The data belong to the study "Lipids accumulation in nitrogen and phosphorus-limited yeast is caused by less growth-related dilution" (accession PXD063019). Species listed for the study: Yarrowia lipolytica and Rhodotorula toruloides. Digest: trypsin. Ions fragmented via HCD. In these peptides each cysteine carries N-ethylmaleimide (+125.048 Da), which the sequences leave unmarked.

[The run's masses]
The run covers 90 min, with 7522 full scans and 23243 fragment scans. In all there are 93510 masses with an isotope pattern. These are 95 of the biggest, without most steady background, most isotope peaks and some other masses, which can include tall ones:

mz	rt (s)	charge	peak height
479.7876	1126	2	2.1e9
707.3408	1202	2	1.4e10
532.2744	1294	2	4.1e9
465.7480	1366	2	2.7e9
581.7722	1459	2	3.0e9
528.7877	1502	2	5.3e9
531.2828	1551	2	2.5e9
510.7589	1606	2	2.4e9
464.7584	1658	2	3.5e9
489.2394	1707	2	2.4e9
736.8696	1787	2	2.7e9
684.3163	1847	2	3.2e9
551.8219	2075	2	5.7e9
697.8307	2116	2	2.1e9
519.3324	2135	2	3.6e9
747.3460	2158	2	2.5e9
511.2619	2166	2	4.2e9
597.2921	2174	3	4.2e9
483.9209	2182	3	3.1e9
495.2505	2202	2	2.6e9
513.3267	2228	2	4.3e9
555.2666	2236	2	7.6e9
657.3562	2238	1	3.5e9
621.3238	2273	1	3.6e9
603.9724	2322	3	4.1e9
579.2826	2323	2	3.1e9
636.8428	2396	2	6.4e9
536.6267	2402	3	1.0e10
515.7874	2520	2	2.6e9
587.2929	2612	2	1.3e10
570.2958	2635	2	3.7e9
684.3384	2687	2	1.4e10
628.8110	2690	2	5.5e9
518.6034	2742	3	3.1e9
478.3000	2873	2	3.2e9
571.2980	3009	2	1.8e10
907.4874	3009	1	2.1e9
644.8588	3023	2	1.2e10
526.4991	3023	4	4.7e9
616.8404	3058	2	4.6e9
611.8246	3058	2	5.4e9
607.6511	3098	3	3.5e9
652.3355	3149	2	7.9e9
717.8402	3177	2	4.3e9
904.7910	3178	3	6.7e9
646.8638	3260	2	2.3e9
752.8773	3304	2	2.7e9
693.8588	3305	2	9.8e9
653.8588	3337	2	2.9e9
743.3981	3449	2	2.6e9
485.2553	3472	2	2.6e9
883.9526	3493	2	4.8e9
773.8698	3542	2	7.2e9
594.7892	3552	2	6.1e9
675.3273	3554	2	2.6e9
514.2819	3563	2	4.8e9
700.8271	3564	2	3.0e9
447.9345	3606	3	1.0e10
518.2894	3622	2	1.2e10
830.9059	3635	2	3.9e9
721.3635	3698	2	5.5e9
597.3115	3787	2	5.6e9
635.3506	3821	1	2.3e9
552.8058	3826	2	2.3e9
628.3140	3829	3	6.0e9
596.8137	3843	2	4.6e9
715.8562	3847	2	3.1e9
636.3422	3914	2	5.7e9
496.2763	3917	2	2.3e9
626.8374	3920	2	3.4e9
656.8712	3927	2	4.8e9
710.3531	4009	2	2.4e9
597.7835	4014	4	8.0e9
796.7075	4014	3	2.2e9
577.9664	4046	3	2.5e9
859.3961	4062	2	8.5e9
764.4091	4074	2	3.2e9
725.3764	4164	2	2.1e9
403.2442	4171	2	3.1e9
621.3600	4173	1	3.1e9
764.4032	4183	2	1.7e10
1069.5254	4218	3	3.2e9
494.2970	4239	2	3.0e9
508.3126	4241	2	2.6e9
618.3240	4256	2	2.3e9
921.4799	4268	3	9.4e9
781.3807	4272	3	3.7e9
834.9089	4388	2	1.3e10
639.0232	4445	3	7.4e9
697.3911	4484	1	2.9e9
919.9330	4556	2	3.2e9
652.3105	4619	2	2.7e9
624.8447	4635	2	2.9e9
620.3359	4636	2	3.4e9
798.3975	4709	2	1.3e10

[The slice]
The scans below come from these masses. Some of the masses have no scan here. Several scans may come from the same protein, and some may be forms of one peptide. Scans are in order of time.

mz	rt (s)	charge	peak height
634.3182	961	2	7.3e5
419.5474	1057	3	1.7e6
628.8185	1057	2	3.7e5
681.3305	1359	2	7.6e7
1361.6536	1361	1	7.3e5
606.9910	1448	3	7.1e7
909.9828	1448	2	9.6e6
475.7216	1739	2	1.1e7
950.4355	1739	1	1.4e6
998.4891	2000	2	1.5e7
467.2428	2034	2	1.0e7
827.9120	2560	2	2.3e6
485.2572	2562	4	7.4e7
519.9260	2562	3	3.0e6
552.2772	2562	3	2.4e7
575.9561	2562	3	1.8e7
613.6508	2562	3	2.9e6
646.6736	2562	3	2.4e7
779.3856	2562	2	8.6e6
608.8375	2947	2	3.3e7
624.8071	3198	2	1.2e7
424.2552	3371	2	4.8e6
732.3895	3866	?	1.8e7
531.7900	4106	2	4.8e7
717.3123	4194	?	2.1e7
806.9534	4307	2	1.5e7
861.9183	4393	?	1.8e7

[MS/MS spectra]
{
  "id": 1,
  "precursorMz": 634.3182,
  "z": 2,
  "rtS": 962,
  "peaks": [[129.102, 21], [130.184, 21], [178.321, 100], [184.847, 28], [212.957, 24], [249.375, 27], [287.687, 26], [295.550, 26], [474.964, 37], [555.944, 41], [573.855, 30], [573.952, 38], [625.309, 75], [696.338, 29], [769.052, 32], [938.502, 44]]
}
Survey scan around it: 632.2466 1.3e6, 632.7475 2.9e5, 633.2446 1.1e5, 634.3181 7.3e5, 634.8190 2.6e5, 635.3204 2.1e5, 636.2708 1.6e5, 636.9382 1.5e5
Candidate sequences: unknown

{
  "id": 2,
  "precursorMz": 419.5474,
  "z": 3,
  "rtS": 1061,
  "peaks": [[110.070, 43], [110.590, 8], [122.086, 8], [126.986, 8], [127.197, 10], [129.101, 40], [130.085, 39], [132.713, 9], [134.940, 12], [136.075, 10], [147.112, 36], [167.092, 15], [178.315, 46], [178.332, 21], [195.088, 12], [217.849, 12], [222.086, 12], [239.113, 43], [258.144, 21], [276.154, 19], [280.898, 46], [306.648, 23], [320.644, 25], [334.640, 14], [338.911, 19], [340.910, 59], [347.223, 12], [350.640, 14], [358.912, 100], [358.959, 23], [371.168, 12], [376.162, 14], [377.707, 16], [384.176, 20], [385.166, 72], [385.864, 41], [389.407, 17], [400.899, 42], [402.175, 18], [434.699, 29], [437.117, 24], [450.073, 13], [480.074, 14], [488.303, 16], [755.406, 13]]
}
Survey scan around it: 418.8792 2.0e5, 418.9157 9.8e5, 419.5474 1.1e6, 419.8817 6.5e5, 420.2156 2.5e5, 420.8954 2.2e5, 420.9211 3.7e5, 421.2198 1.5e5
Candidate sequences:
- THYTHEVLEK (prob. 0.99)
Ions assigned:
m/z 385.17: b6^2
m/z 110.07: immonium H
m/z 239.11: b2
m/z 385.86: y9^3
m/z 129.10: y1-18
m/z 130.09: y1-17
m/z 147.11: y1
m/z 434.70: b7^2
m/z 320.64: b5^2
m/z 258.14: y2-18
m/z 276.15: y2
m/z 402.18: b3
m/z 377.71: y6^2
m/z 488.30: y4
m/z 376.16: b6-18^2
m/z 136.08: immonium Y

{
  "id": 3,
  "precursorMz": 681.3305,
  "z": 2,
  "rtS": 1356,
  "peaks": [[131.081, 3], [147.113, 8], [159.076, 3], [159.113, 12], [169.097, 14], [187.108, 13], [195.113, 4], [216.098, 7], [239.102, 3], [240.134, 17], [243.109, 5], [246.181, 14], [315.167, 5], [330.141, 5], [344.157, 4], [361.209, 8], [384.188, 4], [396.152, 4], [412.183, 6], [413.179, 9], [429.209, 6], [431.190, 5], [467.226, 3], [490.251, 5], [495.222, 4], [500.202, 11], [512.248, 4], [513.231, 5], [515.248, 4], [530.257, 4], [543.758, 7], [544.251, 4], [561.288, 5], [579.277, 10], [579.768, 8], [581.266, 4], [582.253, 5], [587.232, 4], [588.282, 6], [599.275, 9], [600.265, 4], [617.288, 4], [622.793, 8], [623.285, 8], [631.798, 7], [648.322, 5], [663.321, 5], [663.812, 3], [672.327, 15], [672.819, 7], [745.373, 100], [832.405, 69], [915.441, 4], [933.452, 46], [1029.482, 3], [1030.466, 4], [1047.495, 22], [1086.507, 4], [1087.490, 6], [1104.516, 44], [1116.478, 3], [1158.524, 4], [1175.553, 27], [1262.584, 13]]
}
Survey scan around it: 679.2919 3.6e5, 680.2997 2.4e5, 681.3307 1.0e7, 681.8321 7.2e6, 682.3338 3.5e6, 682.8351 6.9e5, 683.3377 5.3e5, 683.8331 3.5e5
Candidate sequences:
- VSAGNTSPSAEDVK (prob. 0.99)
Ions assigned:
m/z 745.37: y7
m/z 832.41: y8
m/z 933.45: y9
m/z 1104.52: y11
m/z 1175.55: y12
m/z 1047.50: y10
m/z 240.13: b3-18
m/z 672.33: p-18^2
m/z 246.18: y2
m/z 169.10: b2-18
m/z 187.11: b2
m/z 1262.58: y13
m/z 159.11: a2
m/z 500.20: PSAED internal
m/z 579.28: y12-18^2
m/z 599.28: b7-18
m/z 623.29: y13-17^2
m/z 622.79: y13-18^2
m/z 147.11: y1
m/z 579.77: y12-17^2
m/z 361.21: y3
m/z 672.82: p-17^2
m/z 543.76: y11-18^2
m/z 631.80: y13^2
m/z 216.10: NT internal
m/z 1087.49: y11-17
m/z 588.28: y12^2
m/z 412.18: b5-17
m/z 429.21: b5
m/z 490.25: y4
m/z 561.29: y5
m/z 648.32: y6
m/z 330.14: SAGN internal
m/z 315.17: b4
m/z 243.11: AGN internal
m/z 513.23: b6-17
m/z 600.27: b7-17
m/z 515.25: y10-18^2
m/z 1158.52: y12-17
m/z 530.26: b6
m/z 1030.47: y10-17
m/z 344.16: AGNT internal
m/z 512.25: b6-18
m/z 1086.51: y11-18
m/z 617.29: b7
m/z 915.44: y9-18
m/z 1029.48: y10-18
m/z 1116.48: b12
m/z 159.08: SA internal
m/z 467.23: y9^2
m/z 131.08: SA-28 internal

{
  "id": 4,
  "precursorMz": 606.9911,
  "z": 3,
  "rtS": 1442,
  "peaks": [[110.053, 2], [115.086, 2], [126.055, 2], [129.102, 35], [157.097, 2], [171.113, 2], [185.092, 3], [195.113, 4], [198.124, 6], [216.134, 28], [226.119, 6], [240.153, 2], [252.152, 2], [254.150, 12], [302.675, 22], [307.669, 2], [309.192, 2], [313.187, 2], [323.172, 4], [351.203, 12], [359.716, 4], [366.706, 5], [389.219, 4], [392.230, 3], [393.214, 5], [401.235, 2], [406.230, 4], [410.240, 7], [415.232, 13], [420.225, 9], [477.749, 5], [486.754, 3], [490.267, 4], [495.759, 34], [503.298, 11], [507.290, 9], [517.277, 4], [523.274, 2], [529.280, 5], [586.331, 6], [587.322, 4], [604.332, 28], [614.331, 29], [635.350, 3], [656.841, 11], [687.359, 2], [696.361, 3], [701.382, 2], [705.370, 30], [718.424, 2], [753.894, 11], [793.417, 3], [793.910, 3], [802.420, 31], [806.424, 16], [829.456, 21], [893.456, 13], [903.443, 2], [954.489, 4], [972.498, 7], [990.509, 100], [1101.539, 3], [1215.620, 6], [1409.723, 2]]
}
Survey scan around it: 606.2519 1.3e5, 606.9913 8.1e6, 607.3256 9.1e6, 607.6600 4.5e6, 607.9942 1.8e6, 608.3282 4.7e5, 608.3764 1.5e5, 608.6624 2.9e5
Candidate sequences:
- SKPPPPPQPSTTPTTSAK (prob. 0.99)
Ions assigned:
m/z 990.51: y10
m/z 129.10: y1-18
m/z 495.76: y10^2
m/z 802.42: y16^2
m/z 705.37: y7
m/z 614.33: PPPPPQ internal
m/z 604.33: y6
m/z 216.13: b2
m/z 302.68: b6^2
m/z 829.46: b8
m/z 806.42: y8
m/z 893.46: y9
m/z 415.23: b8^2
m/z 254.15: b5^2
m/z 351.20: b7^2
m/z 656.84: b13^2
m/z 753.89: y15^2
m/z 420.23: PPPQ internal
m/z 507.29: b5
m/z 972.50: y10-18
m/z 410.24: b4
m/z 198.12: b2-18
m/z 226.12: PQ internal
m/z 586.33: b6-18
m/z 393.21: b4-17
m/z 406.23: y4
m/z 517.28: PPPPQ internal
m/z 195.11: PP internal
m/z 490.27: b5-17
m/z 323.17: PPQ internal
m/z 587.32: b6-17
m/z 389.22: PPPP internal
m/z 793.91: y16-17^2
m/z 185.09: PS internal
m/z 1101.54: y11-17
m/z 486.75: y10-18^2
m/z 696.36: y14-18^2
m/z 392.23: b4-18
m/z 793.42: y16-18^2
m/z 157.10: b3^2
m/z 687.36: y7-18
m/z 1409.72: y14
m/z 313.19: b3

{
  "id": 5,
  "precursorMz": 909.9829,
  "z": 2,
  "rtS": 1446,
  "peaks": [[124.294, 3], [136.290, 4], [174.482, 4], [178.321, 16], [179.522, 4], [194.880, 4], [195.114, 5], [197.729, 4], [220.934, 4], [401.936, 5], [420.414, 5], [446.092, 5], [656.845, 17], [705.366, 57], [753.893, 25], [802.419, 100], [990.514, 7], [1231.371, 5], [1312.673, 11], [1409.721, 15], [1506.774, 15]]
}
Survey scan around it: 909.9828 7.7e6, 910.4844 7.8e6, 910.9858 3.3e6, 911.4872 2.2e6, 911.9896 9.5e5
The same neutral mass as scan 4, in a different charge state and at about the same time. Shared peaks include that scan's b13^2, y7, y10, y14, y15^2 and y16^2.
Candidate sequences:
- SKPPPPPQPSTTPTTSAK (prob. 0.90)
Ions assigned:
m/z 802.42: y16^2
m/z 705.37: y7
m/z 753.89: y15^2
m/z 656.85: b13^2
m/z 1409.72: y14
m/z 1506.77: y15
m/z 1312.67: b13
m/z 990.51: y10

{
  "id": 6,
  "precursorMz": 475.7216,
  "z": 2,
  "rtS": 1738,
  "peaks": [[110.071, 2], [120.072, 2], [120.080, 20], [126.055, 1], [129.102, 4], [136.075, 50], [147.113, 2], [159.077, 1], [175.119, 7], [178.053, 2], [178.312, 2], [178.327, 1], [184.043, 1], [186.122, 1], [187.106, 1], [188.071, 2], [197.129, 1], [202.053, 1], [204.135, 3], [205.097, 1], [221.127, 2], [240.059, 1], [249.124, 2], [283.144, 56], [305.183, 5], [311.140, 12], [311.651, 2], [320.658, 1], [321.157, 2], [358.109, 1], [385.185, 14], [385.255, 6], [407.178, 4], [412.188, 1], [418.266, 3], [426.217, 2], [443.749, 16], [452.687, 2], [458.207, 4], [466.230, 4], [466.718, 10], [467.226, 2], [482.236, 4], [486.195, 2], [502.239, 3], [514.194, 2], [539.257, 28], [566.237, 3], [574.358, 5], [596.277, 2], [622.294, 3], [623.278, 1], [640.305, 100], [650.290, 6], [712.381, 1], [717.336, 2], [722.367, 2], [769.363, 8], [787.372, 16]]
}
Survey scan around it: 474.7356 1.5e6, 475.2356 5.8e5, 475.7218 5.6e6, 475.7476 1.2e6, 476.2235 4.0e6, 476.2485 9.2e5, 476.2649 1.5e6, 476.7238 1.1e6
Candidate sequences:
- YFTGGSYR (prob. 0.99)
Ions assigned:
m/z 640.31: y6
m/z 283.14: a2
m/z 136.08: immonium Y
m/z 539.26: y5
m/z 120.08: immonium F
m/z 787.37: y7
m/z 385.19: y7-18^2
m/z 311.14: b2
m/z 466.72: p-18^2
m/z 769.36: y7-18
m/z 175.12: y1
m/z 482.24: y4
m/z 622.29: y6-18
m/z 311.65: y6-18^2
m/z 321.16: y2-17
m/z 249.12: FT internal
m/z 221.13: FT-28 internal
m/z 320.66: y6^2
m/z 412.19: b3
m/z 623.28: y6-17
m/z 159.08: TG internal

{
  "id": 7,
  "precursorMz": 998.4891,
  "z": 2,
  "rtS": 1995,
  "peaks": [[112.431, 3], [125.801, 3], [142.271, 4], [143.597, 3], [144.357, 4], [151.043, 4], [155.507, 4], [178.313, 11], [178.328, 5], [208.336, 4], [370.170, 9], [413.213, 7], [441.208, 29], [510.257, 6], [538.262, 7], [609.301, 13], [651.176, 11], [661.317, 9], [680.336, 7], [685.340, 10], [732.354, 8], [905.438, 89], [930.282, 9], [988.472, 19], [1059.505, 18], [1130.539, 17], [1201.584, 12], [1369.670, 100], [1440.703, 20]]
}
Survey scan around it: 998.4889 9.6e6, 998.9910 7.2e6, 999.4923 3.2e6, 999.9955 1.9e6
Candidate sequences:
- SVPSGGAAPAAAAGGAAAGGAAEEK (prob. 0.90)
Ions assigned:
m/z 1369.67: y17
m/z 905.44: y23^2
m/z 441.21: PSGGAA internal
m/z 1440.70: y18
m/z 988.47: y12
m/z 1059.51: y13
m/z 1130.54: y14
m/z 609.30: b8-18
m/z 1201.58: y15
m/z 685.34: y17^2
m/z 370.17: PSGGA internal
m/z 661.32: y7
m/z 732.35: y8
m/z 538.26: b7-18

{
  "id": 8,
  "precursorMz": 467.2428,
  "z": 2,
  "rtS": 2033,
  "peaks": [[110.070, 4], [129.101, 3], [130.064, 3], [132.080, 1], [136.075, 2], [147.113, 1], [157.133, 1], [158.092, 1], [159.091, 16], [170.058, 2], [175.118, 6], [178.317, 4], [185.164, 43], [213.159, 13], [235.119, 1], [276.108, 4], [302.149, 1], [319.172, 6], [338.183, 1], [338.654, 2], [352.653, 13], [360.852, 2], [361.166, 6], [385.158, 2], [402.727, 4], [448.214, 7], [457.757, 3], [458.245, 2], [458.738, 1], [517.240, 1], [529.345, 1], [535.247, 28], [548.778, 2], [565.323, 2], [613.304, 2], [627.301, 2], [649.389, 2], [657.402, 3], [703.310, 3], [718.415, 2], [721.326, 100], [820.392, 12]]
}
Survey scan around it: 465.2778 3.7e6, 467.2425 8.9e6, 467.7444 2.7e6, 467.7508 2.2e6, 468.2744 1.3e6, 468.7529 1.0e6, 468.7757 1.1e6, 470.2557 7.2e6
Candidate sequences:
- IVWSESGR (prob. 0.99)
Ions assigned:
m/z 721.33: y6
m/z 185.16: a2
m/z 535.25: y5
m/z 159.09: immonium W
m/z 352.65: y6-17^2
m/z 213.16: b2
m/z 820.39: y7
m/z 448.21: y4
m/z 319.17: y3
m/z 175.12: y1
m/z 361.17: y6^2
m/z 703.31: y6-18
m/z 158.09: y1-17
m/z 517.24: y5-18
m/z 302.15: y3-17

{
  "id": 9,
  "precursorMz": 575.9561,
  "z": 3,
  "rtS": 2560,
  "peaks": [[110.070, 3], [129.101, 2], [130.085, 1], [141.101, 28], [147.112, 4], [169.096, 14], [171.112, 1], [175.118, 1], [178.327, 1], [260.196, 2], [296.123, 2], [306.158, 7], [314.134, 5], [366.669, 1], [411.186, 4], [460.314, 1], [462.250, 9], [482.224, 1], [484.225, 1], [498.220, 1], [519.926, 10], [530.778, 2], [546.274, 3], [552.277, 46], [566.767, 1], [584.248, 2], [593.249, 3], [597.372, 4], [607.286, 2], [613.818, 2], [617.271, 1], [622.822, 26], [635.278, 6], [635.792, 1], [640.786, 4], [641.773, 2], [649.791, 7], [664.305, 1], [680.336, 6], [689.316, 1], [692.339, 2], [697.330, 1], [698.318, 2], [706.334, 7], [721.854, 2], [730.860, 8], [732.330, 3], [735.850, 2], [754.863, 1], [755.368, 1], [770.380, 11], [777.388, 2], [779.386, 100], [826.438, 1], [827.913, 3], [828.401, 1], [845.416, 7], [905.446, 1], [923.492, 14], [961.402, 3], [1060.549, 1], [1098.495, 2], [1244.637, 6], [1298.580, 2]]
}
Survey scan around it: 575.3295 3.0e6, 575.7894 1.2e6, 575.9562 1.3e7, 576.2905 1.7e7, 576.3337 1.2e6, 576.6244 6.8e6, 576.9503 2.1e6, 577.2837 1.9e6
Candidate sequences:
- APPTDPSHPNDHSLIK (prob. 0.99)
Ions assigned:
m/z 779.39: y14^2
m/z 552.28: y15^3
m/z 141.10: a2
m/z 622.82: y11^2
m/z 923.49: y8
m/z 169.10: b2
m/z 770.38: y14-18^2
m/z 519.93: y14^3
m/z 462.25: y8^2
m/z 730.86: y13^2
m/z 635.28: PTDPSH internal
m/z 680.34: y12^2
m/z 1244.64: y11
m/z 314.13: PTD internal
m/z 597.37: y5
m/z 411.19: PPTD internal
m/z 147.11: y1
m/z 827.91: y15^2
m/z 110.07: immonium H
m/z 260.20: y2
m/z 129.10: y1-18
m/z 613.82: y11-18^2
m/z 721.85: y13-18^2
m/z 296.12: PTD-18 internal
m/z 530.78: y9^2
m/z 130.09: y1-17
m/z 498.22: PTDPS internal
m/z 1060.55: y9
m/z 460.31: y4
m/z 664.31: PNDHSL internal
m/z 826.44: y7
m/z 482.22: b5

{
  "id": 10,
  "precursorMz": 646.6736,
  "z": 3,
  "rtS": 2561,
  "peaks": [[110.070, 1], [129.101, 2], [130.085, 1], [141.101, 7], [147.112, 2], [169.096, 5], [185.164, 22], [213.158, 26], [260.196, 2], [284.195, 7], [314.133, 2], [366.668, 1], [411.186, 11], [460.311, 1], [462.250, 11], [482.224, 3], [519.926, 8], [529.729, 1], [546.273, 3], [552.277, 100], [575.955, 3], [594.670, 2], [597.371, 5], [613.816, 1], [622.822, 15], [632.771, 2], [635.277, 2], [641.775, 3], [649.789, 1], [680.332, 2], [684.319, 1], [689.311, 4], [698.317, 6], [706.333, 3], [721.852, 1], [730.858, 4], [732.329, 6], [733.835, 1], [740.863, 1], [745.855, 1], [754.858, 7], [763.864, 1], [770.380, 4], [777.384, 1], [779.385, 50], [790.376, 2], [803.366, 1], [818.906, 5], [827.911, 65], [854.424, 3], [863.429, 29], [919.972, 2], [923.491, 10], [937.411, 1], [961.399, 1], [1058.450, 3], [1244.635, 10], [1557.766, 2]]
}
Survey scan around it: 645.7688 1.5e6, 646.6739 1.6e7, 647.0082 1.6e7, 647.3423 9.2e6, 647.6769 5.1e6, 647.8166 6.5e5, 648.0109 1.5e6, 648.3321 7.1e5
Relative to scan 9, the neutral mass is about 212.15 Da heavier. The two peak together, so the shorter may have broken off the longer in the ion source. Shared peaks include scan 9's y8^2, y11, y11^2, y12^2, y13^2, y14^2, y15^2 and y15^3.
Candidate sequences:
- VLAPPTDPSHPNDHSLIK (prob. 0.99)
Ions assigned:
m/z 552.28: y15^3
m/z 827.91: y15^2
m/z 779.39: y14^2
m/z 863.43: y16^2
m/z 213.16: b2
m/z 185.16: a2
m/z 622.82: y11^2
m/z 411.19: PPTD internal
m/z 462.25: y8^2
m/z 1244.64: y11
m/z 923.49: y8
m/z 141.10: AP-28 internal
m/z 284.20: b3
m/z 818.91: y15-18^2
m/z 597.37: y5
m/z 169.10: AP internal
m/z 770.38: y14-18^2
m/z 730.86: y13^2
m/z 854.42: y16-18^2
m/z 575.96: y16^3
m/z 147.11: y1
m/z 680.33: y12^2
m/z 1557.77: y14
m/z 260.20: y2
m/z 919.97: y17^2
m/z 635.28: PTDPSH internal
m/z 314.13: PTD internal
m/z 129.10: y1-18
m/z 110.07: immonium H
m/z 460.31: y4
m/z 721.85: y13-18^2
m/z 613.82: b12^2
m/z 130.09: y1-17

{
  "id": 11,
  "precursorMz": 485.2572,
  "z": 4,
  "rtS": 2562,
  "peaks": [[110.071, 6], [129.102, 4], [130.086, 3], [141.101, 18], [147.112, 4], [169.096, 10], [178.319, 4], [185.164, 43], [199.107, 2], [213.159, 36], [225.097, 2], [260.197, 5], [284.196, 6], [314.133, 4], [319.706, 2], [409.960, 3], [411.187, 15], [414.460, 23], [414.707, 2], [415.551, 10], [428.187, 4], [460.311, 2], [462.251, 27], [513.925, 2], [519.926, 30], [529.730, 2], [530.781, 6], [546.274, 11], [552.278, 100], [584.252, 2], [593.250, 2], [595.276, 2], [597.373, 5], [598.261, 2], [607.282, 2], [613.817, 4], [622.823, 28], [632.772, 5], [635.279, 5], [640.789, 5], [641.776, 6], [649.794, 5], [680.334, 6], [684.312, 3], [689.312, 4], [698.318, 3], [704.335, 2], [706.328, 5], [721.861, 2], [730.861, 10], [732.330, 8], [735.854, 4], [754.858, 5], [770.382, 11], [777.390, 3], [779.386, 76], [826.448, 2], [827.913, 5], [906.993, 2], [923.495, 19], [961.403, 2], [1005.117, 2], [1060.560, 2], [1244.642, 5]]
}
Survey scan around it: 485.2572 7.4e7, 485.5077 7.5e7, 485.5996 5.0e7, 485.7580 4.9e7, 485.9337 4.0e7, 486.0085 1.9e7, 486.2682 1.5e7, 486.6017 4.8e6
Same neutral mass as scan 10, in a different charge state and at about the same time. Recurring here: that scan's y8^2, y11, y11^2, y12^2, y13^2, y14^2, y15^2 and y15^3.
Candidate sequences:
- VLAPPTDPSHPNDHSLIK (prob. 0.99)
Ions assigned:
m/z 552.28: y15^3
m/z 779.39: y14^2
m/z 185.16: a2
m/z 213.16: b2
m/z 519.93: y14^3
m/z 622.82: y11^2
m/z 462.25: y8^2
m/z 414.46: y15^4
m/z 923.50: y8
m/z 141.10: AP-28 internal
m/z 411.19: PPTD internal
m/z 770.38: y14-18^2
m/z 415.55: y11^3
m/z 169.10: AP internal
m/z 730.86: y13^2
m/z 680.33: y12^2
m/z 530.78: y9^2
m/z 284.20: b3
m/z 110.07: immonium H
m/z 597.37: y5
m/z 260.20: y2
m/z 1244.64: y11
m/z 635.28: PTDPSH internal
m/z 827.91: y15^2
m/z 129.10: y1-18
m/z 147.11: y1
m/z 314.13: PTD internal
m/z 613.82: b12^2
m/z 130.09: y1-17
m/z 721.86: y13-18^2
m/z 595.28: PPTDPS internal
m/z 414.71: y15^4 isotope
m/z 460.31: y4
m/z 826.45: y7
m/z 199.11: PT internal
m/z 1060.56: y9
m/z 225.10: SH internal

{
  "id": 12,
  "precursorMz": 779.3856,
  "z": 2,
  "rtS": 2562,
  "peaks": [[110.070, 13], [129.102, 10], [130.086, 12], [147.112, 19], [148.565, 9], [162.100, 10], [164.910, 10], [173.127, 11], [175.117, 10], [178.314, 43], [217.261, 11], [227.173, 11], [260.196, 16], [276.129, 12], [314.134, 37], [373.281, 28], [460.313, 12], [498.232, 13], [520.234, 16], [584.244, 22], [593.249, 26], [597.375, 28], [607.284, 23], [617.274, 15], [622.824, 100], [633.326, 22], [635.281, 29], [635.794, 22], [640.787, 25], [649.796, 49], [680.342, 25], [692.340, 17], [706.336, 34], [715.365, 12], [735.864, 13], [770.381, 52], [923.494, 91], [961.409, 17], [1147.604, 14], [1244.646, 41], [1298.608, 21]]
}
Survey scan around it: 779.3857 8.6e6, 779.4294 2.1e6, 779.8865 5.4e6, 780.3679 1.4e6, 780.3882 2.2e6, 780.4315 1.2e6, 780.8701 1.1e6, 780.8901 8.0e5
Compared with scan 9, this peptide measures about 168.09 Da lighter. The two peak together, so the shorter may have broken off the longer in the ion source. Recurring here: scan 9's y1, y2, y4, y5, y8, y11, y11^2 and y12^2. Shifted by that mass: that scan's b5 to 314.13 (b3 here).
Candidate sequences:
- PTDPSHPNDHSLIK (prob. 0.99)
Ions assigned:
m/z 622.82: y11^2
m/z 923.49: y8
m/z 770.38: p-18^2
m/z 649.80: b12^2
m/z 1244.65: y11
m/z 314.13: b3
m/z 706.34: b13^2
m/z 635.28: b6
m/z 597.38: y5
m/z 373.28: y3
m/z 593.25: b11^2
m/z 680.34: y12^2
m/z 640.79: b12-18^2
m/z 607.28: a6
m/z 584.24: b11-18^2
m/z 147.11: y1
m/z 961.41: b9
m/z 260.20: y2
m/z 617.27: b6-18
m/z 1147.60: y10
m/z 110.07: immonium H
m/z 460.31: y4
m/z 130.09: y1-17
m/z 129.10: y1-18

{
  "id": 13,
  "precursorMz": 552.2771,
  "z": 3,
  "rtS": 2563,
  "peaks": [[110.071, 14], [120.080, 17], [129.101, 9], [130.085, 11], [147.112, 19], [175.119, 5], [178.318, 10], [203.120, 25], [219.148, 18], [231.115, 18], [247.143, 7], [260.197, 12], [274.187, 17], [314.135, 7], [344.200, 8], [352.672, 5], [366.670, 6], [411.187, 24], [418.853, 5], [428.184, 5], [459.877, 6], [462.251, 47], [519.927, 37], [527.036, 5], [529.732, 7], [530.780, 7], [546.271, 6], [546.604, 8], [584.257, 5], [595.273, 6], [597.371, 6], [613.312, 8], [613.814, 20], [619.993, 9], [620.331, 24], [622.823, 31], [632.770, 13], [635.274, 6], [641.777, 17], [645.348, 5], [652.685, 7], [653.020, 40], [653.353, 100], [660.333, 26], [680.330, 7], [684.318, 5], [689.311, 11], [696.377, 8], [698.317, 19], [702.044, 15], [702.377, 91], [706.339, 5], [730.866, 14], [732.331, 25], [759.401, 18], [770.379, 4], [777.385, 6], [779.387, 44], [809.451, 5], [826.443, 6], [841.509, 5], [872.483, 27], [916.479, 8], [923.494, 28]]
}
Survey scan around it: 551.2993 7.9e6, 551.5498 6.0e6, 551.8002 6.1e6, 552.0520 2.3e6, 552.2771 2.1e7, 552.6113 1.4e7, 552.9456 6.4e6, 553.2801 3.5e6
Against scan 9, the neutral mass is about 71.04 Da lighter. The two peak together, so the shorter may have broken off the longer in the ion source. The peaks in common include that scan's y8, y8^2, y9^2, y11^2, y12^2, y13^2, y14^2 and y14^3. Moved by the same mass: that scan's b5 to 411.19 (b4 here).
Candidate sequences:
- PPTDPSHPNDHSLIK (prob. 0.99)
Ions assigned:
m/z 462.25: y8^2
m/z 779.39: y14^2
m/z 519.93: y14^3
m/z 622.82: y11^2
m/z 923.49: y8
m/z 732.33: b7
m/z 411.19: b4
m/z 613.81: y11-18^2
m/z 698.32: b13^2
m/z 147.11: y1
m/z 641.78: b12^2
m/z 730.87: y13^2
m/z 110.07: immonium H
m/z 632.77: b12-18^2
m/z 260.20: y2
m/z 689.31: b13-18^2
m/z 130.09: y1-17
m/z 129.10: y1-18
m/z 546.60: p-17^3
m/z 529.73: b10^2
m/z 314.14: PTD internal
m/z 680.33: y12^2
m/z 530.78: y9^2
m/z 597.37: y5
m/z 635.27: PTDPSH internal
m/z 546.27: p-18^3
m/z 595.27: b6
m/z 366.67: b7^2
m/z 826.44: y7
m/z 770.38: y14-18^2

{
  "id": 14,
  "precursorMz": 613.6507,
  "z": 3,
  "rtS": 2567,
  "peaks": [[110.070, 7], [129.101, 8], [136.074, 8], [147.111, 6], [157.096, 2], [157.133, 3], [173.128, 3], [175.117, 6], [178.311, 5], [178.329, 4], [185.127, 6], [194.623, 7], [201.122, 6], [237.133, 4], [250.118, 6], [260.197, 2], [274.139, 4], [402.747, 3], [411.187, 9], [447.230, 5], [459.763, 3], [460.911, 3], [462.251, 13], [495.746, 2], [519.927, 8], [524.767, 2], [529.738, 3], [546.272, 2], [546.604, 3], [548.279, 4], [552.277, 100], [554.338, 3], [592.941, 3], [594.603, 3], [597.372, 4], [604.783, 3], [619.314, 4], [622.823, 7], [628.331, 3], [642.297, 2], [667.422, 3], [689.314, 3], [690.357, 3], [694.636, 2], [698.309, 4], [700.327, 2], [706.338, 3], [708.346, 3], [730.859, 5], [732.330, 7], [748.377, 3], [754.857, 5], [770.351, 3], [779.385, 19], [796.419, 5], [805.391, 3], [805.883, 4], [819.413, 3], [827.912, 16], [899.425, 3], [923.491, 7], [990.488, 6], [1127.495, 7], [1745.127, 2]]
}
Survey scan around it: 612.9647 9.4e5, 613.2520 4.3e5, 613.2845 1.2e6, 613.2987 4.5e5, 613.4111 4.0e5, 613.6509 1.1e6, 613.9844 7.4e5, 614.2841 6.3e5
Against scan 10, the neutral mass is about 99.07 Da lighter. The two peak together, so the shorter may have broken off the longer in the ion source. The peaks in common include that scan's y2, y5, y8, y8^2, y11^2, y13^2, y15^2 and y15^3. Shifted by that mass: that scan's b3 to 185.13 (b2 here).
Candidate sequences:
- LAPPTDPSHPNDHSLIK (prob. 0.99)
Ions assigned:
m/z 552.28: y15^3
m/z 779.39: b8
m/z 827.91: y15^2
m/z 462.25: y8^2
m/z 411.19: PPTD internal
m/z 519.93: y14^3
m/z 129.10: y1-18
m/z 622.82: y11^2
m/z 923.49: y8
m/z 110.07: immonium H
m/z 147.11: y1
m/z 185.13: b2
m/z 730.86: y13^2
m/z 597.37: y5
m/z 157.13: a2
m/z 260.20: y2

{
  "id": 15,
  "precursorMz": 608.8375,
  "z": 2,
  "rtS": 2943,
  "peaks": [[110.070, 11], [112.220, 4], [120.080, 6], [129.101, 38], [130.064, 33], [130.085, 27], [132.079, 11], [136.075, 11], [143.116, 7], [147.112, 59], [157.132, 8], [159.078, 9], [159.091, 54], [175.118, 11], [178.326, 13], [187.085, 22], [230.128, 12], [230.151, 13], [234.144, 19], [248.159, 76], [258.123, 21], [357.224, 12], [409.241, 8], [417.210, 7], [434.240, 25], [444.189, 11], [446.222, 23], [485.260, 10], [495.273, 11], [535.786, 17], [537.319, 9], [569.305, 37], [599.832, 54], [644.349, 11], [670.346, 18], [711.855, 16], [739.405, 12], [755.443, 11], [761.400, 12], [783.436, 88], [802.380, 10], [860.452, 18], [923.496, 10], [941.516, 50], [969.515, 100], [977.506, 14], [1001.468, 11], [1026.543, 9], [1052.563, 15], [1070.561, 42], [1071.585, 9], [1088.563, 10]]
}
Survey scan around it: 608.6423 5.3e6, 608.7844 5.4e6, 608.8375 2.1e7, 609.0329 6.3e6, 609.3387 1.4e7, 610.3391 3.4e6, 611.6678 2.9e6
Candidate sequences: none found

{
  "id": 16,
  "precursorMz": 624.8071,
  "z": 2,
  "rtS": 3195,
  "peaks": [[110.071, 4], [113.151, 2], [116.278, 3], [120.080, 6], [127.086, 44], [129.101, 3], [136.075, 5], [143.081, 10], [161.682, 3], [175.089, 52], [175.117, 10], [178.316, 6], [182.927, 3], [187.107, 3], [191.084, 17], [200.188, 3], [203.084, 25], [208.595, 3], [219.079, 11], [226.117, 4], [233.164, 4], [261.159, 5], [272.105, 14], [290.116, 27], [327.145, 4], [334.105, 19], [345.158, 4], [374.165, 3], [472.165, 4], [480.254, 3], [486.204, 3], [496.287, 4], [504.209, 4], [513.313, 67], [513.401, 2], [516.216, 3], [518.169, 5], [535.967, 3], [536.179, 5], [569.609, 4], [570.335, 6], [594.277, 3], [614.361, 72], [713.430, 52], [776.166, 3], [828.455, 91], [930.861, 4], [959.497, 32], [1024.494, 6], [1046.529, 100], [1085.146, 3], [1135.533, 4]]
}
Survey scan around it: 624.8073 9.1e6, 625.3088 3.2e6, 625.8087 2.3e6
Candidate sequences:
- AMSMDVTPQLR (prob. 0.99)
Ions assigned:
m/z 1046.53: y9
m/z 828.46: y7
m/z 614.36: y5
m/z 513.31: y4
m/z 175.09: a2
m/z 713.43: y6
m/z 959.50: y8
m/z 290.12: b3
m/z 203.08: b2
m/z 334.11: SMD internal
m/z 191.08: MS-28 internal
m/z 272.11: b3-18
m/z 219.08: MS internal
m/z 175.12: y1
m/z 536.18: b5
m/z 518.17: b5-18
m/z 226.12: PQ internal
m/z 496.29: y4-17
m/z 480.25: y8^2

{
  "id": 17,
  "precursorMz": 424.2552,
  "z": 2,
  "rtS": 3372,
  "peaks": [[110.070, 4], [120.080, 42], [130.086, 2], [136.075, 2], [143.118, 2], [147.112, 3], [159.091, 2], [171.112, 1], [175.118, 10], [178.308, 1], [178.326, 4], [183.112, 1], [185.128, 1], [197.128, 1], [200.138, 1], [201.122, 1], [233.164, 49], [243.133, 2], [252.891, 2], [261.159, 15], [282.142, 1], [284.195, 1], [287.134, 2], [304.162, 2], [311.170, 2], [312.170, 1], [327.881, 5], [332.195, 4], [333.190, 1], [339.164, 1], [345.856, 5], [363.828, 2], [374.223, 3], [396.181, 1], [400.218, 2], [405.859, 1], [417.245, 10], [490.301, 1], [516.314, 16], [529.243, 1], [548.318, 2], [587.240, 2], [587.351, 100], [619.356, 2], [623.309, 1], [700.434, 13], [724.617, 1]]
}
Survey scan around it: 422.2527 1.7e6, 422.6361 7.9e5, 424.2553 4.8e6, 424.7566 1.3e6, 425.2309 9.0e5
Candidate sequences:
- FLAVLER (prob. 0.95)
Ions assigned:
m/z 587.35: y5
m/z 233.16: a2
m/z 120.08: immonium F
m/z 516.31: y4
m/z 261.16: b2
m/z 700.43: y6
m/z 175.12: y1
m/z 417.25: y3
m/z 332.20: b3
m/z 400.22: y3-17
m/z 143.12: AV-28 internal
m/z 304.16: y2
m/z 287.13: y2-17
m/z 243.13: LE internal
m/z 185.13: LA internal
m/z 171.11: AV internal
m/z 284.20: LAV internal

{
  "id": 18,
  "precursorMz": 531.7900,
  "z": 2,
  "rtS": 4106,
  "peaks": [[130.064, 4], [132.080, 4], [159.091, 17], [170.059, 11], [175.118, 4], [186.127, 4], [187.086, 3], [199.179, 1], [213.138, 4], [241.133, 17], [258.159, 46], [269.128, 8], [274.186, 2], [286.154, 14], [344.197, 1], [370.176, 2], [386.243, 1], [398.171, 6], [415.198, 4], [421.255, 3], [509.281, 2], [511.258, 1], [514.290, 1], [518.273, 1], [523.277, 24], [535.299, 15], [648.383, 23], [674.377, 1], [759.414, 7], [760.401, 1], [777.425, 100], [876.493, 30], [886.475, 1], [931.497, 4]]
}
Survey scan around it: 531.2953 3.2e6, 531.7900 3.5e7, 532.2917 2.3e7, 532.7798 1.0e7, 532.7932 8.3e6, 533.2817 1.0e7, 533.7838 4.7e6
Candidate sequences:
- WVEINFVR (prob. 0.99)
Ions assigned:
m/z 777.43: y6
m/z 258.16: a2
m/z 876.49: y7
m/z 523.28: p-17^2
m/z 648.38: y5
m/z 159.09: immonium W
m/z 535.30: y4
m/z 286.15: b2
m/z 759.41: y6-18
m/z 415.20: b3
m/z 175.12: y1
m/z 421.26: y3
m/z 274.19: y2
m/z 760.40: y6-17
m/z 518.27: y4-17

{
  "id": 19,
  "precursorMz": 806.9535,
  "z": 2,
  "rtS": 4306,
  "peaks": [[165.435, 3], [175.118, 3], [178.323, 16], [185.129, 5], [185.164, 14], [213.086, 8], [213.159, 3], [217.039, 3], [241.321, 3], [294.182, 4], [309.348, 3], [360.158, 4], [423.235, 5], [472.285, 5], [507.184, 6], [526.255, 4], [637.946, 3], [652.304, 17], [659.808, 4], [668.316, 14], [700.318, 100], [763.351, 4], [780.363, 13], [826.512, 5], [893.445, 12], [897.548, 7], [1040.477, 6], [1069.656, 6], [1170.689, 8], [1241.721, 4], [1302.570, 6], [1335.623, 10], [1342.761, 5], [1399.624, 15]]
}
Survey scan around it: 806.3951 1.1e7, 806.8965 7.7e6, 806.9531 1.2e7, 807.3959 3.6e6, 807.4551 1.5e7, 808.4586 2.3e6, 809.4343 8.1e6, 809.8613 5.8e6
Candidate sequences:
- GAAATATTAAGLLAPLSR (prob. 0.90)
Ions assigned:
m/z 1170.69: y12
m/z 897.55: y9
m/z 472.29: y4
m/z 826.51: y8
m/z 1342.76: y14
m/z 526.26: b7-18
m/z 1241.72: y13
m/z 175.12: y1
Probable co-eluting peptide: VIPDFM[Oxidation]LQGGDFTR, 2+, precursor 806.39. Ions: b2 213.16, y3 423.24, y6 652.30, y7 780.36, y8 893.45, y9 1040.48, y11 1302.57, y12 1399.62

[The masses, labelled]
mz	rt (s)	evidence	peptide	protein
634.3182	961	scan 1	unknown	-
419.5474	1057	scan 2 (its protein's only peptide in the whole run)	THYTHEVLEK	BY PROTMAP: gi|472583675|gb|EMS21299.1| oxoglutarate/iron-dependent oxygenase [Rhodosporidium toruloides NP11] gi|647403281|emb|CDR49423.1| RHTO0S26e01442g1_1 [Rhodosporidium toruloides] (A0A0K3C9W0) (rests on one peptide)
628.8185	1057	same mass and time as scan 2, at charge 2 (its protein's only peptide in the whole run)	THYTHEVLEK	BY PROTMAP: gi|472583675|gb|EMS21299.1| oxoglutarate/iron-dependent oxygenase [Rhodosporidium toruloides NP11] gi|647403281|emb|CDR49423.1| RHTO0S26e01442g1_1 [Rhodosporidium toruloides] (A0A0K3C9W0) (rests on one peptide)
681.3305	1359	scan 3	VSAGNTSPSAEDVK	60s Acidic ribosomal protein-domain containing protein (A0A0K3CKG0)
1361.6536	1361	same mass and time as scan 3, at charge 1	VSAGNTSPSAEDVK	60s Acidic ribosomal protein-domain containing protein (A0A0K3CKG0)
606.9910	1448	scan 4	SKPPPPPQPSTTPTTSAK	BY PROTMAP: gi|647400449|emb|CDR45917.1| RHTO0S11e06326g1_1 [Rhodosporidium toruloides] (A0A0K3CRS2)
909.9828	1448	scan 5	SKPPPPPQPSTTPTTSAK	BY PROTMAP: gi|647400449|emb|CDR45917.1| RHTO0S11e06326g1_1 [Rhodosporidium toruloides] (A0A0K3CRS2)
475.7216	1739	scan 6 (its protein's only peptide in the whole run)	YFTGGSYR	ubiquitinyl hydrolase 1 (A0A2T0AF48) (rests on one peptide)
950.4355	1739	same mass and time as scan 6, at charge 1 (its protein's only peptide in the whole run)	YFTGGSYR	ubiquitinyl hydrolase 1 (A0A2T0AF48) (rests on one peptide)
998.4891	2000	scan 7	SVPSGGAAPAAAAGGAAAGGAAEEK	60s Acidic ribosomal protein-domain containing protein (A0A0K3CKG0)
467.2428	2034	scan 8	IVWSESGR	BY PROTMAP: gi|647400449|emb|CDR45917.1| RHTO0S11e06326g1_1 [Rhodosporidium toruloides] (A0A0K3CRS2)
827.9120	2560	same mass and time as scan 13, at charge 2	PPTDPSHPNDHSLIK	MDE1
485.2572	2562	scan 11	VLAPPTDPSHPNDHSLIK	MDE1
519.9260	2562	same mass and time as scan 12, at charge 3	PTDPSHPNDHSLIK	MDE1
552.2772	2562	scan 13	PPTDPSHPNDHSLIK	MDE1
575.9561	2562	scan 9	APPTDPSHPNDHSLIK	MDE1
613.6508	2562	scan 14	LAPPTDPSHPNDHSLIK	MDE1
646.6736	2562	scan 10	VLAPPTDPSHPNDHSLIK	MDE1
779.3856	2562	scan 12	PTDPSHPNDHSLIK	MDE1
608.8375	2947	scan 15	unknown	-
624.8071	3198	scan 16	AMSMDVTPQLR	Uncharacterized protein (A0A0K3CRV8)
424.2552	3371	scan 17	FLAVLER	BY PROTMAP: gi|647400449|emb|CDR45917.1| RHTO0S11e06326g1_1 [Rhodosporidium toruloides] (A0A0K3CRS2)
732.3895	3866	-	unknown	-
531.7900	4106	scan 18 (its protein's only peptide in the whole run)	WVEINFVR	Alpha/Beta hydrolase fold (A0A0K3CR43) (rests on one peptide)
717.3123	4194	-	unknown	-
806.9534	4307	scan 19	GAAATATTAAGLLAPLSR	Uncharacterized protein (A0A0K3CRV8)
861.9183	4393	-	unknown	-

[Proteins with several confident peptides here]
- Scans 3 and 7: 2 peptides of 60s Acidic ribosomal protein-domain containing protein (FGENESH: predicted gene_9.127, A0A0K3CKG0). These scans cover residues 11-24 and 64-88 of its 110 residues.
- Scans 4, 5, 8 and 17: 3 peptides of BY PROTMAP: gi|647400449|emb|CDR45917.1| RHTO0S11e06326g1_1 [Rhodosporidium toruloides] (FGENESH: predicted gene_16.87, A0A0K3CRS2). These scans cover residues 170-176, 275-292 and 403-410 of its 613 residues.
- Scans 9, 10, 11, 12, 13 and 14: 5 peptides of Methylthioribulose-1-phosphate dehydratase (MDE1, A0A2T0A564). These scans cover residues 2-19 of its 243 residues.
- Scans 16 and 19: 2 peptides of Uncharacterized protein (FGENESH: predicted gene_17.176, A0A0K3CRV8). These scans cover residues 401-411 and 767-784 of its 1186 residues.